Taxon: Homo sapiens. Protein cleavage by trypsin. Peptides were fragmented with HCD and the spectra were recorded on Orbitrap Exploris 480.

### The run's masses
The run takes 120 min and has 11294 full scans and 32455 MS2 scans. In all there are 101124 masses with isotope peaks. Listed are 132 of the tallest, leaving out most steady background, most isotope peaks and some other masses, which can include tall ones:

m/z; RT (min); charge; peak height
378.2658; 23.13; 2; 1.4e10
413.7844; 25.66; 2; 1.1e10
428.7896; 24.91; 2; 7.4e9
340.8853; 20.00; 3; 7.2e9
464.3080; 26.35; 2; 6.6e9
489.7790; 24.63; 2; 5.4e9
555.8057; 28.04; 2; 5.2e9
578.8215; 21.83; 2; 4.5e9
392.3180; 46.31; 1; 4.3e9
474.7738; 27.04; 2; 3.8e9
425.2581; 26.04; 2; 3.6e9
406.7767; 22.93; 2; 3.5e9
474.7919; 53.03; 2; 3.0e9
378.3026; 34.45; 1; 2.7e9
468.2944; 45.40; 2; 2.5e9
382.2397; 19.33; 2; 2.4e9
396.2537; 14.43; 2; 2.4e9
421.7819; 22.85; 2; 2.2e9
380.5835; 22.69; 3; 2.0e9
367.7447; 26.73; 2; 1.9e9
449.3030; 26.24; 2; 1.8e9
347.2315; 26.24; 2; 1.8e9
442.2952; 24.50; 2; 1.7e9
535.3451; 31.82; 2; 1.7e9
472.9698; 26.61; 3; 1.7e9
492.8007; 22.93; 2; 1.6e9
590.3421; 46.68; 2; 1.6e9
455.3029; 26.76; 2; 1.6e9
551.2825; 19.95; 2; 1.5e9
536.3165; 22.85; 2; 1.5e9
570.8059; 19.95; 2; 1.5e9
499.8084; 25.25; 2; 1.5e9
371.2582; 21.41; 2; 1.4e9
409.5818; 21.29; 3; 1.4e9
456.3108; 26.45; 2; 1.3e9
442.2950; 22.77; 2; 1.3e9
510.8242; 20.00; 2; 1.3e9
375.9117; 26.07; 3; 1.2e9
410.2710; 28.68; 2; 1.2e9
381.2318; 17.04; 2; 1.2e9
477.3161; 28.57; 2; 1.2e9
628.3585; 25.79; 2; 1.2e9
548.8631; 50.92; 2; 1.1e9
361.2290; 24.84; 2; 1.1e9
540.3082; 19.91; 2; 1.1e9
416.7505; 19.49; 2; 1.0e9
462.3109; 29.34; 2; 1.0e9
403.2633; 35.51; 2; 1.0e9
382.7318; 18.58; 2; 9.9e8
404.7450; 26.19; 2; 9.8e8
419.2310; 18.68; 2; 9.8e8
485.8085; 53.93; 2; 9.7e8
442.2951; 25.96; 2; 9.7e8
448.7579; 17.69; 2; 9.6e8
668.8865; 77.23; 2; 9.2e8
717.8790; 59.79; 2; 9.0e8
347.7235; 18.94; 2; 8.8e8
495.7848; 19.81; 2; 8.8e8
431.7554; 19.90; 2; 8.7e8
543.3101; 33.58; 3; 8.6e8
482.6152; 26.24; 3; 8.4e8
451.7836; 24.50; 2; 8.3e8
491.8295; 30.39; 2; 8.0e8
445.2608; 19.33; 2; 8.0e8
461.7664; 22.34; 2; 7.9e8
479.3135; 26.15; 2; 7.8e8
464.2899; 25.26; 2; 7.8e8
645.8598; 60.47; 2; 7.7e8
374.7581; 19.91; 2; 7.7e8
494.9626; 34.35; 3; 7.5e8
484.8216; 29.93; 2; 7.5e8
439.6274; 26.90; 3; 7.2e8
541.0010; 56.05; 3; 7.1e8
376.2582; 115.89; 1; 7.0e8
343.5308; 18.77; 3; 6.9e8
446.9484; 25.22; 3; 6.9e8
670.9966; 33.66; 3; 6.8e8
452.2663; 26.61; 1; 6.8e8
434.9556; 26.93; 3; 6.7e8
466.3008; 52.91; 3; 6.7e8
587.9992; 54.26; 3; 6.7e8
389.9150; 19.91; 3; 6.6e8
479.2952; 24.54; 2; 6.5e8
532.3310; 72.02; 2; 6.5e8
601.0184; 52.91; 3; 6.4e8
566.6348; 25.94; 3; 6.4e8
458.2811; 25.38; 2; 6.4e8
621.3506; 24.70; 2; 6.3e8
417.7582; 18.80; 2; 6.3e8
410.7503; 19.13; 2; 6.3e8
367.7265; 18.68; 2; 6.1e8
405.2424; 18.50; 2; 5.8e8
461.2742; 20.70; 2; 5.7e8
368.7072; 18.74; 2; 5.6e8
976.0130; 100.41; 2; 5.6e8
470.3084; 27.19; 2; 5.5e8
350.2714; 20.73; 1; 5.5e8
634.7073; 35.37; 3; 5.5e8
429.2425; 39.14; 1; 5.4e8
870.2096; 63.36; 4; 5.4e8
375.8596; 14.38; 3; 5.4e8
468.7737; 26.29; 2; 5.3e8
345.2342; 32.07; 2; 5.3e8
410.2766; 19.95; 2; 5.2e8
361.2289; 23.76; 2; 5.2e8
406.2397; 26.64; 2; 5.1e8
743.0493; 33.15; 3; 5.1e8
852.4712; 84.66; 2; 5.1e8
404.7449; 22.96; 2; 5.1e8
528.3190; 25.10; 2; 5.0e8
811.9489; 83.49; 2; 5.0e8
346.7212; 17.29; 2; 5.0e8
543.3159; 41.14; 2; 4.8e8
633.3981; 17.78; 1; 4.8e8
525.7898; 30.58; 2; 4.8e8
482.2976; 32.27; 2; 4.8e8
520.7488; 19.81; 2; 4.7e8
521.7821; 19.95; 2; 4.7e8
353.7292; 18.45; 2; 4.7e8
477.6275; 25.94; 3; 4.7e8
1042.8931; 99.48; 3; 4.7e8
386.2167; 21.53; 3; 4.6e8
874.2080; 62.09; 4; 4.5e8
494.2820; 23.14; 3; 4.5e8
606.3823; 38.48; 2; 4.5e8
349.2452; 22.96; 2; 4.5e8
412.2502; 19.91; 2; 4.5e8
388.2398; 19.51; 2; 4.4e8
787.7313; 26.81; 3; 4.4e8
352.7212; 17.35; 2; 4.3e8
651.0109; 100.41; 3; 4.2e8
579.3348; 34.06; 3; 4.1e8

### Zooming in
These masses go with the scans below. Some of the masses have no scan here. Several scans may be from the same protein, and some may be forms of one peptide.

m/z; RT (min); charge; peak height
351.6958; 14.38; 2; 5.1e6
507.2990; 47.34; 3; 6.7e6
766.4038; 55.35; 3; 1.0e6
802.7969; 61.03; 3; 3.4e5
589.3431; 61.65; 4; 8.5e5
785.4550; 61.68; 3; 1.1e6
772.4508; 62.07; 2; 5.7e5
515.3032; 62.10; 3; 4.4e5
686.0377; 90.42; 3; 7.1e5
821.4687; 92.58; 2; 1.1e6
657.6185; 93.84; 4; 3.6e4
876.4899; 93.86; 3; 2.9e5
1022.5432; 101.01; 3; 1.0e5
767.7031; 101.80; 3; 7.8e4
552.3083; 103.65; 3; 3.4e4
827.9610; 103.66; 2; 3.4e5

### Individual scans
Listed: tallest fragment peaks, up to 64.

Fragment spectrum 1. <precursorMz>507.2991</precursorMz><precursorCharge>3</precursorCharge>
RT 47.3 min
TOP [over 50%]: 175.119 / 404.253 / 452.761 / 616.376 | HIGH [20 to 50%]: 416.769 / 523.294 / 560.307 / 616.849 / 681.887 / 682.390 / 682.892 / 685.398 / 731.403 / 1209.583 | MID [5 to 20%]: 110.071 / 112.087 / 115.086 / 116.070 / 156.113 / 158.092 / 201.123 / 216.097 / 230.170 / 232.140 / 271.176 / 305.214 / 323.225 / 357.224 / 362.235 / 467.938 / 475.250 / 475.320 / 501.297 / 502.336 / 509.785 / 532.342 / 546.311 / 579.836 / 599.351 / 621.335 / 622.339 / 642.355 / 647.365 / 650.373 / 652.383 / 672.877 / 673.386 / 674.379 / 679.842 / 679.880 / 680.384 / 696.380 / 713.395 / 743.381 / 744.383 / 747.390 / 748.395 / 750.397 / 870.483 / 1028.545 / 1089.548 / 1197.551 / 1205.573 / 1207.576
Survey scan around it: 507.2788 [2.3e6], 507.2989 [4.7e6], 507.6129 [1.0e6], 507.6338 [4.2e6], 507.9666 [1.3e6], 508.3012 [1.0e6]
Shortlist:
1. [TMTpro]-GLGTRDNTLIR - 0.99
From: Annexin A6 (ANXA6, P08133)
Annotation: 112.087 [immonium R-17], 158.092 [y1-17], 175.119 [y1], 216.097 [internal NT], 271.176 [y2-17], 305.214 [whole tag], 362.235 [b1], 452.761 [b6^2+], 475.320 [b2], 501.297 [prec-18^3+], 502.336 [y4], 509.785 [b7^2+], 523.294 [y9^2+], 532.342 [b3], 560.307 [b8^2+], 579.836 [y10^2+], 599.351 [y5-17], 616.376 [y5], 616.849 [b9^2+], 673.386 [b10^2+], 713.395 [y6-18], 731.403 [y6], 870.483 [y7-17], 1028.545 [y9-17]

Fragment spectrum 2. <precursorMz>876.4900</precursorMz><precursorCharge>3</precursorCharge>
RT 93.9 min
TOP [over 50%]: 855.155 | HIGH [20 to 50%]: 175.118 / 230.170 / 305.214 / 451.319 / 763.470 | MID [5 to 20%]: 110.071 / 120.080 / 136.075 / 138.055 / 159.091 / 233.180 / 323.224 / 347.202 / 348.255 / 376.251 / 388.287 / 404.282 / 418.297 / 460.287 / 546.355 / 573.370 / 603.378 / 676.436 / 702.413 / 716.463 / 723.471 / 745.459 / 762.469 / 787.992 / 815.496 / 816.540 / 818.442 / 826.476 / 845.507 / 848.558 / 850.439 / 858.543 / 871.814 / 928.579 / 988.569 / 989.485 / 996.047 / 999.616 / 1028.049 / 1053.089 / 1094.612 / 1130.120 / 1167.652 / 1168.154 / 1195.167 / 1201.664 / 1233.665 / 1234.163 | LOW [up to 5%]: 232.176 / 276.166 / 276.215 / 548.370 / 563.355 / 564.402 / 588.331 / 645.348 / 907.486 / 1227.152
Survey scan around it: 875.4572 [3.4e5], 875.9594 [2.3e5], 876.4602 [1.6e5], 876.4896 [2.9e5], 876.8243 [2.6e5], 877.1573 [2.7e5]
Shortlist:
1. [TMTpro]-AM[Oxidation]EGAGTDE[Methyl]K[TMTpro]ALIEILATR - 0.85
2. [TMTpro]-AM[Oxidation]EGAGTD[Methyl]EK[TMTpro]ALIEILATR - 0.05
The fragments leave the site open.
From: Annexin A6 (ANXA6, P08133)
Annotation (first sequence): 175.118 [y1], 276.166 [y2], 305.214 [whole tag], 347.202 [y3], 348.255 [a1], 376.251 [b1], 460.287 [y4], 573.370 [y5], 588.331 [b3-64], 645.348 [b4-64], 702.413 [y6], 716.463 [y10^2+], 787.992 [y11^2+], 815.496 [y7], 845.507 [y12^2+], 850.439 [b11^2+], 855.155 [prec-64^3+], 928.579 [y8], 988.569 [y16^2+], 989.485 [b8-64], 999.616 [y9], 1028.049 [b14^2+], 1053.089 [y17^2+], 1167.652 [b17-18^2+], 1168.154 [b17-18^2+ 13C]

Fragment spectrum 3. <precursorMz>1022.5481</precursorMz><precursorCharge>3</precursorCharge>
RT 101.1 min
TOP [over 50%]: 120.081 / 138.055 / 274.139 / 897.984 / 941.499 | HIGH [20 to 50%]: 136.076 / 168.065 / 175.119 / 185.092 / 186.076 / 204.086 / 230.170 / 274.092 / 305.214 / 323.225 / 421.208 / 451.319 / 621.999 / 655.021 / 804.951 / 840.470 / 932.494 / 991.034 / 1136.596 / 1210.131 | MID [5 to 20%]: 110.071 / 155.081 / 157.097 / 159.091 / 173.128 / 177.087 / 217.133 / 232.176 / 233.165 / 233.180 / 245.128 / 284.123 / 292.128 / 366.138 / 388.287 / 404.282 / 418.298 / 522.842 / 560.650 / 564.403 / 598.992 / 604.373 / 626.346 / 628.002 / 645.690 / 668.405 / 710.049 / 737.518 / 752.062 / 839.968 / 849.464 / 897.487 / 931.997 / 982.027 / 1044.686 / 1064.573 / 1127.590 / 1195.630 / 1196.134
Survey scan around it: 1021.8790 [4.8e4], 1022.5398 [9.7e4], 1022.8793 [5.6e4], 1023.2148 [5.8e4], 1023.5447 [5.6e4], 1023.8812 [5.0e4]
Shortlist:
1. [TMTpro]-K[TMTpro]GHIYQGSEADSVFSGFLIFPSA - 0.99
From: Complement C1q subcomponent subunit A (C1QA, P02745)
Annotation: 110.071 [immonium H], 120.081 [immonium F], 136.076 [immonium Y], 157.097 [internal PS-28], 177.087 [y2], 185.092 [internal PS], 217.133 [internal FP-28], 245.128 [internal FP], 274.139 [y3], 292.128 [internal YQ], 305.214 [whole tag], 421.208 [y4], 522.842 [b4^2+], 604.373 [b5^2+], 668.405 [b6^2+], 737.518 [b1], 804.951 [b9^2+], 840.470 [b10^2+], 897.984 [b11^2+], 932.494 [b12-18^2+], 941.499 [b12^2+], 982.027 [b13-18^2+], 991.034 [b13^2+], 1044.686 [b4], 1064.573 [b14^2+], 1127.590 [b16-18^2+], 1136.596 [b16^2+], 1210.131 [b17^2+]

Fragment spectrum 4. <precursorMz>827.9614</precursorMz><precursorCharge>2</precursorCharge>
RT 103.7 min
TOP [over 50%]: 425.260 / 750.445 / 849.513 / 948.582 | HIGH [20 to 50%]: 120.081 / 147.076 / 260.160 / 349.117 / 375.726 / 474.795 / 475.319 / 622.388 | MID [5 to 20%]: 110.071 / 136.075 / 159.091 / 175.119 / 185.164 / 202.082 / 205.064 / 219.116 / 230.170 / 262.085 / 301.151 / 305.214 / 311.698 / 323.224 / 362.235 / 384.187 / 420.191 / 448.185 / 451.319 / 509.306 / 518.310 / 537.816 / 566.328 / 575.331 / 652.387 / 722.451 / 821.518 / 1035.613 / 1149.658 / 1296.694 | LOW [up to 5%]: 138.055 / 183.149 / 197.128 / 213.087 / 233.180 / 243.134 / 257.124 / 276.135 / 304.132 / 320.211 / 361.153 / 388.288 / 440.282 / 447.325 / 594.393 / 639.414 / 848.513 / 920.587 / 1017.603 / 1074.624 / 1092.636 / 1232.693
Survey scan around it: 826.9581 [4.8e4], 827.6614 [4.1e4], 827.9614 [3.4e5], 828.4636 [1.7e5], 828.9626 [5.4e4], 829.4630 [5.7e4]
Shortlist:
1. [TMTpro]-GLFQVVSGGM[Oxidation]VLQ - 0.99
From: Complement C1q subcomponent subunit A (C1QA, P02745)
Annotation: 120.081 [immonium F], 147.076 [y1], 202.082 [internal SGG], 205.064 [internal GM[Oxidation]], 243.134 [y2-17], 260.160 [y2], 262.085 [internal GGM[Oxidation]], 276.135 [internal FQ], 301.151 [internal VSGG], 304.132 [internal GM[Oxidation]V], 305.214 [whole tag], 349.117 [internal SGGM[Oxidation]], 361.153 [internal GGM[Oxidation]V], 362.235 [b1], 447.325 [a2], 475.319 [b2], 594.393 [a3], 622.388 [b3], 722.451 [a4], 750.445 [b4], 821.518 [a5], 849.513 [b5], 920.587 [a6], 948.582 [b6], 1017.603 [b7-18], 1035.613 [b7], 1074.624 [b8-18], 1092.636 [b8], 1149.658 [b9], 1232.693 [b10-64], 1296.694 [b10]

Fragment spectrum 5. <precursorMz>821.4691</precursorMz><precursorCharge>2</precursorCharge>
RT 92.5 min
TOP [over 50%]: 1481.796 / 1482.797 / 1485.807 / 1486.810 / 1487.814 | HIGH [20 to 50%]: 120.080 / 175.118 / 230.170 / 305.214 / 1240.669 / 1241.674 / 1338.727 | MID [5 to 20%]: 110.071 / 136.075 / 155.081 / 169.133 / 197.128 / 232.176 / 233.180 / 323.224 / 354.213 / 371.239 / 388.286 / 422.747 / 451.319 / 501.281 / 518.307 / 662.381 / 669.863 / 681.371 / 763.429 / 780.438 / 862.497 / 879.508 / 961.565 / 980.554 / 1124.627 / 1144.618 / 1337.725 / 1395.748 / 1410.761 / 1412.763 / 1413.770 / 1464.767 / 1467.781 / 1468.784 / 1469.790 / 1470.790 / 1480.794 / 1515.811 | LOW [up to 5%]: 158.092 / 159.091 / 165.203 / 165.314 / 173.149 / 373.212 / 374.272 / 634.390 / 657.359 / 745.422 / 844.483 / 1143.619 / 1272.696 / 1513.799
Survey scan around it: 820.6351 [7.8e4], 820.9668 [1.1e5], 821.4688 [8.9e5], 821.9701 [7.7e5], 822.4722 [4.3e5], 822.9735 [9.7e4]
Shortlist:
1. [TMTpro]-PPYTVVYFPVR - 0.99
From: Glutathione S-transferase P (GSTP1, P09211)
Annotation: 120.080 [immonium F], 136.075 [immonium Y], 158.092 [y1-17], 175.118 [y1], 305.214 [whole tag], 354.213 [y3-17], 371.239 [y3], 374.272 [a1], 501.281 [y4-17], 518.307 [y4], 634.390 [a3], 662.381 [b3], 681.371 [y5], 745.422 [b4-18], 763.429 [b4], 780.438 [y6], 844.483 [b5-18], 862.497 [b5], 879.508 [y7], 961.565 [b6], 980.554 [y8], 1124.627 [b7], 1143.619 [y9], 1144.618 [y9 13C], 1240.669 [y10]

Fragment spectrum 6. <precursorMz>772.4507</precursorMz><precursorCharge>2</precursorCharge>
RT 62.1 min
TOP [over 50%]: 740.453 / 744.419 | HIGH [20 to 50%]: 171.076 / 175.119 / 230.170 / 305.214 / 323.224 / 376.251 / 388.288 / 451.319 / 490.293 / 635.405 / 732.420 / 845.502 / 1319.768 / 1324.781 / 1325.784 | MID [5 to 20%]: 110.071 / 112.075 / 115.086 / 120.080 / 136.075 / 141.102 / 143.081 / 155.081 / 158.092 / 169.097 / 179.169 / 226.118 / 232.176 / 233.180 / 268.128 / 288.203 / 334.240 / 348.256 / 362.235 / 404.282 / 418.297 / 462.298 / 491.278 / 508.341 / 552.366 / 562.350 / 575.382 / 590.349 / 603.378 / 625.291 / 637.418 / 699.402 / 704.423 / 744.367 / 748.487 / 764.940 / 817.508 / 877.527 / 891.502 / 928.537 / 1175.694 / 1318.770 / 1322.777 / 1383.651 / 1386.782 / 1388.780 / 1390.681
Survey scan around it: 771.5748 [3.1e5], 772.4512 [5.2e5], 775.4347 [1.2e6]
Shortlist:
1. [TMTpro]-ANLEIM[Oxidation]TK[TMTpro] - 0.99
From: HLA class II histocompatibility antigen, DR alpha chain (HLA-DRA, P01903)
Annotation: 305.214 [whole tag], 348.256 [a1], 376.251 [b1], 451.319 [y1], 462.298 [a2], 490.293 [b2], 552.366 [y2], 575.382 [a3], 603.378 [b3], 635.405 [y3-64], 699.402 [y3], 704.423 [a4], 732.420 [b4], 740.453 [prec-64^2+], 748.487 [y4-64], 817.508 [a5], 845.502 [b5], 877.527 [y5-64], 928.537 [b6-64]

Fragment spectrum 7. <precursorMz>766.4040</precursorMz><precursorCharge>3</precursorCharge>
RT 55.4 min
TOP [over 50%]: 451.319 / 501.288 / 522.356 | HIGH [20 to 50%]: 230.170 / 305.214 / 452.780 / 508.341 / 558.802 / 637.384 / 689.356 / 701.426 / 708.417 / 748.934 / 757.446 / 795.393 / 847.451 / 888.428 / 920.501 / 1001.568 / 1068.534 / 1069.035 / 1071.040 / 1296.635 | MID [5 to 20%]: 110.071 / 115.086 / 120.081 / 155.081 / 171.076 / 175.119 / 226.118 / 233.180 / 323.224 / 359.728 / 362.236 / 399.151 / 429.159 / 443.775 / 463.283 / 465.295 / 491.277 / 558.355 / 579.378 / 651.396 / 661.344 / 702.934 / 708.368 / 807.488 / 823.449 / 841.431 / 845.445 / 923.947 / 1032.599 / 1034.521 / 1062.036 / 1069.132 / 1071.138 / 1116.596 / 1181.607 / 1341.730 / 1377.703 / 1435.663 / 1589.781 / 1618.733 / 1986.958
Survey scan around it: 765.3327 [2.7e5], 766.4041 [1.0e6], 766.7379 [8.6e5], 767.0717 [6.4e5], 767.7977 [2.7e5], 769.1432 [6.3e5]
Shortlist:
1. [TMTpro]-GTVRPAN[Deamidated]DFNPDADAK[TMTpro] - 0.99
From: Annexin A6 (ANXA6, P08133)
Annotation: 120.081 [immonium F], 305.214 [whole tag], 359.728 [b4^2+], 362.236 [b1], 399.151 [internal PAN[Deamidated]D], 443.775 [b6^2+], 451.319 [y1], 463.283 [b2], 501.288 [b7^2+], 522.356 [y2], 558.802 [b8^2+], 637.384 [y3], 689.356 [b10^2+], 701.426 [b4-17], 708.417 [y4], 795.393 [b12^2+], 823.449 [y5], 888.428 [b14^2+], 920.501 [y6], 923.947 [b15^2+], 1001.568 [b7], 1116.596 [b8], 1181.607 [y8], 1296.635 [y9], 1377.703 [b10], 1589.781 [b12]

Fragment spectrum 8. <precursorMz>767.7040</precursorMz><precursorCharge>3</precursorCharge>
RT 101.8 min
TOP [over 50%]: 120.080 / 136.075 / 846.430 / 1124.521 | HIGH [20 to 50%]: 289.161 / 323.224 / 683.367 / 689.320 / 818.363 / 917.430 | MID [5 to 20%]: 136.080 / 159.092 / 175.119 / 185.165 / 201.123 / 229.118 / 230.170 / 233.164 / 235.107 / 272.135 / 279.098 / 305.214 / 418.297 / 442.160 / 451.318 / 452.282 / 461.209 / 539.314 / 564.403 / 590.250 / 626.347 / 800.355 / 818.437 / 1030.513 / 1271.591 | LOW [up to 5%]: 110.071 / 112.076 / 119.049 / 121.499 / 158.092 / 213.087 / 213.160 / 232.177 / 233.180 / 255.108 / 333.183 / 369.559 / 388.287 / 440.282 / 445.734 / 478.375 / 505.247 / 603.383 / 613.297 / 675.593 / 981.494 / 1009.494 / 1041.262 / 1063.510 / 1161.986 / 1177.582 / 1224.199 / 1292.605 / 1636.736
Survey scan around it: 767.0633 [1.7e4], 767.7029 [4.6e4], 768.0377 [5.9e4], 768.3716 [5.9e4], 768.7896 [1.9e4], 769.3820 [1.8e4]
Shortlist:
1. [TMTpro]-FSSGYYDFLVEVEGDNR - 0.99
From: Dolichyl-diphosphooligosaccharide--protein glycosyltransferase subunit 2 (RPN2, P04844)
Annotation: 120.080 [immonium F], 136.075 [immonium Y], 158.092 [y1-17], 175.119 [y1], 185.165 [internal LV-28], 201.123 [internal VE-28], 213.160 [internal LV], 229.118 [internal VE], 272.135 [y2-17], 279.098 [internal YD], 289.161 [y2], 305.214 [whole tag], 442.160 [internal YYD], 452.282 [b1], 461.209 [y4], 539.314 [b2], 590.250 [y5], 626.347 [b3], 683.367 [b4], 689.320 [y6], 800.355 [y7-18], 818.363 [y7], 818.437 [a5], 846.430 [b5], 917.430 [y8], 981.494 [a6], 1009.494 [b6], 1030.513 [y9], 1124.521 [b7], 1177.582 [y10], 1271.591 [b8], 1292.605 [y11]

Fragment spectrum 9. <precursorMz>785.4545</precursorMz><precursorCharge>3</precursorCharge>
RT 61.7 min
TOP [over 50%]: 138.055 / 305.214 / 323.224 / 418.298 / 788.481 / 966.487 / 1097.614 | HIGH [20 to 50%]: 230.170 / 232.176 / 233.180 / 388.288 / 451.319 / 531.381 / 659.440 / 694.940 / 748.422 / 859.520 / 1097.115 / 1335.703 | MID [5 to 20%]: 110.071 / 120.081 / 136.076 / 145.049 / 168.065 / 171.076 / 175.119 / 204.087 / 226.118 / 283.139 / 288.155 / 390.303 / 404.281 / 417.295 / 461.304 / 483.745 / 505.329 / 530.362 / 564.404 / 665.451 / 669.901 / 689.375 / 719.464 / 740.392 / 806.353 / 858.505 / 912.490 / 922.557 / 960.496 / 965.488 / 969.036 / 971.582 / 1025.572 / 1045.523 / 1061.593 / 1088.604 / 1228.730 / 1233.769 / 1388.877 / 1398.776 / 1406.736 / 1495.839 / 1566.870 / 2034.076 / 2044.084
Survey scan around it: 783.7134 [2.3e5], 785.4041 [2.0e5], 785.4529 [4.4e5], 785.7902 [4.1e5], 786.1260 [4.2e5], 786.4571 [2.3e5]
Shortlist:
1. [TMTpro]-LIQEAPK[TMTpro]PEC[Carbamidomethyl]EK[TMTpro] - 0.99
From: C4b-binding protein beta chain (C4BPB, P20851)
Annotation: 305.214 [whole tag], 390.303 [a1], 418.298 [b1], 451.319 [y1], 483.745 [y5^2+], 531.381 [b2], 659.440 [b3], 694.940 [b7^2+], 740.392 [y3], 748.422 [y7^2+], 788.481 [b4], 859.520 [b5], 912.490 [y10^2+], 966.487 [y5], 969.036 [y11^2+], 1045.523 [internal PK[TMTpro]PEC[Carbamidomethyl]E], 1388.877 [b7], 1398.776 [y6], 1495.839 [y7], 1566.870 [y8]

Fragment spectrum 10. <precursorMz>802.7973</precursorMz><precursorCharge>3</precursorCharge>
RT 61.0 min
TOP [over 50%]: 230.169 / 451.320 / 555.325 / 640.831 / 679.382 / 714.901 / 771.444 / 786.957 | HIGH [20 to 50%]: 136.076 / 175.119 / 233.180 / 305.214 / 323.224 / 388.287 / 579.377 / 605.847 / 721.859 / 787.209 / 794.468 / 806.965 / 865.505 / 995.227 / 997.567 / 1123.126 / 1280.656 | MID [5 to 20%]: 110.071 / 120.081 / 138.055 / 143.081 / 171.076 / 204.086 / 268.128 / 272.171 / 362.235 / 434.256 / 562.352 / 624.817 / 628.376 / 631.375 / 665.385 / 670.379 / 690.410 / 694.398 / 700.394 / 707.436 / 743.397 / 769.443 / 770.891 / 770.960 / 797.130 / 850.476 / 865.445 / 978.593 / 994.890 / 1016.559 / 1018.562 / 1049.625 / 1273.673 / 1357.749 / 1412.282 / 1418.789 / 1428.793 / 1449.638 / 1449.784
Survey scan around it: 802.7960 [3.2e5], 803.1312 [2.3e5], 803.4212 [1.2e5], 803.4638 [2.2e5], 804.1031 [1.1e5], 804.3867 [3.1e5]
Shortlist:
1. [TMTpro]-EK[TMTpro]QDTFALASQQK[TMTpro] - 0.99
From: 3-ketoacyl-CoA thiolase, peroxisomal (ACAA1, P09110)
Annotation: 120.081 [immonium F], 305.214 [whole tag], 434.256 [b1], 451.320 [y1], 555.325 [b4^2+], 562.352 [y2-17], 579.377 [y2], 605.847 [b5^2+], 670.379 [b6-18^2+], 679.382 [b6^2+], 690.410 [y3-17], 707.436 [y3], 714.901 [b7^2+], 771.444 [b8^2+], 794.468 [y4], 806.965 [b9^2+], 850.476 [b10^2+], 865.505 [y5], 978.593 [y6], 1049.625 [y7], 1357.749 [b6], 1428.793 [b7]

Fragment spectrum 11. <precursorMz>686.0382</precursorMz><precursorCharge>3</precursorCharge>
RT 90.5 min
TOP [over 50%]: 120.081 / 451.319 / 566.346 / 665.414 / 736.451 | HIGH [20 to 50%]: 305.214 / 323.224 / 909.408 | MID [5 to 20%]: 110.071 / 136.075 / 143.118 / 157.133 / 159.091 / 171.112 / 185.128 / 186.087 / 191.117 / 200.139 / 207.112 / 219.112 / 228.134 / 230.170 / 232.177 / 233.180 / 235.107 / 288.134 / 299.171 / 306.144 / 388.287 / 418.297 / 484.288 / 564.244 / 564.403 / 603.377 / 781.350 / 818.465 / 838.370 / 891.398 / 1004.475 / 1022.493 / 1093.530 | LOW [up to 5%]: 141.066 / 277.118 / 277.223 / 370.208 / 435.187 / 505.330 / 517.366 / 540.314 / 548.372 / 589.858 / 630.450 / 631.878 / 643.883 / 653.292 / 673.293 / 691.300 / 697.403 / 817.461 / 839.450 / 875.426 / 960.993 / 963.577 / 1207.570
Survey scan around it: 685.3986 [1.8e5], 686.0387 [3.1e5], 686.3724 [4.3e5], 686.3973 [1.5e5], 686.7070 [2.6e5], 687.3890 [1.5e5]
Shortlist:
1. FASFEAQGALANIAVDK[TMTpro] - 0.99
From: HLA class II histocompatibility antigen, DR alpha chain (HLA-DRA, P01903)
Annotation: 120.081 [immonium F], 143.118 [internal AV-28], 157.133 [internal AL-28], 171.112 [internal AV], 185.128 [internal AL], 186.087 [internal QG], 191.117 [a2], 200.139 [internal NI-28], 207.112 [internal SF-28], 219.112 [b2], 228.134 [internal NI], 235.107 [internal SF], 277.118 [internal FE], 288.134 [b3-18], 299.171 [internal LAN], 305.214 [whole tag], 306.144 [b3], 370.208 [internal QGAL], 435.187 [internal ASFE], 451.319 [y1], 564.244 [b5-18], 566.346 [y2], 653.292 [b6], 665.414 [y3], 736.451 [y4], 781.350 [b7], 838.370 [b8], 891.398 [b9-18], 909.408 [b9], 963.577 [y6], 1004.475 [b10-18], 1022.493 [b10], 1093.530 [b11], 1207.570 [b12]

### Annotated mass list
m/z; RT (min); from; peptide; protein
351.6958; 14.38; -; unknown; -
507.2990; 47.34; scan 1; [TMTpro]-GLGTRDNTLIR; ANXA6
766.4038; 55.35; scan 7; [TMTpro]-GTVRPAN[Deamidated]DFNPDADAK[TMTpro]; ANXA6
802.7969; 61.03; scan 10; [TMTpro]-EK[TMTpro]QDTFALASQQK[TMTpro]; ACAA1
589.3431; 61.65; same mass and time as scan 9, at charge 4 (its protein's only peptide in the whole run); [TMTpro]-LIQEAPK[TMTpro]PEC[Carbamidomethyl]EK[TMTpro]; C4BPB (rests on one peptide)
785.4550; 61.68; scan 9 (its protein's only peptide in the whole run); [TMTpro]-LIQEAPK[TMTpro]PEC[Carbamidomethyl]EK[TMTpro]; C4BPB (rests on one peptide)
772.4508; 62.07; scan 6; [TMTpro]-ANLEIM[Oxidation]TK[TMTpro]; HLA-DRA
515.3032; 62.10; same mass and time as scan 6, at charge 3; [TMTpro]-ANLEIM[Oxidation]TK[TMTpro]; HLA-DRA
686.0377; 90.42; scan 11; FASFEAQGALANIAVDK[TMTpro]; HLA-DRA
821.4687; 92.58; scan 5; [TMTpro]-PPYTVVYFPVR; GSTP1
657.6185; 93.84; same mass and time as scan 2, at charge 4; [TMTpro]-AM[Oxidation]EGAGTDE[Methyl]K[TMTpro]ALIEILATR (site uncertain); ANXA6
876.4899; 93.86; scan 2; [TMTpro]-AM[Oxidation]EGAGTDE[Methyl]K[TMTpro]ALIEILATR (site uncertain); ANXA6
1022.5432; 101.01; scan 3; [TMTpro]-K[TMTpro]GHIYQGSEADSVFSGFLIFPSA; C1QA
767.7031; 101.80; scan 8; [TMTpro]-FSSGYYDFLVEVEGDNR; RPN2
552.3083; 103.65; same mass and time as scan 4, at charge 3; [TMTpro]-GLFQVVSGGM[Oxidation]VLQ; C1QA
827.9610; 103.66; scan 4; [TMTpro]-GLFQVVSGGM[Oxidation]VLQ; C1QA

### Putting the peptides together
- Scans 1, 2 and 7: 3 peptides of Annexin A6 (ANXA6, P08133). These scans cover residues 266-276, 355-370 and 447-465 of its 673 residues.
- Scans 3 and 4: 2 peptides of Complement C1q subcomponent subunit A (C1QA, P02745). These scans cover residues 196-208 and 223-245 of its 245 residues.
- Scans 6 and 11: 2 peptides of HLA class II histocompatibility antigen, DR alpha chain (HLA-DRA, P01903). These scans cover residues 76-100 of its 254 residues.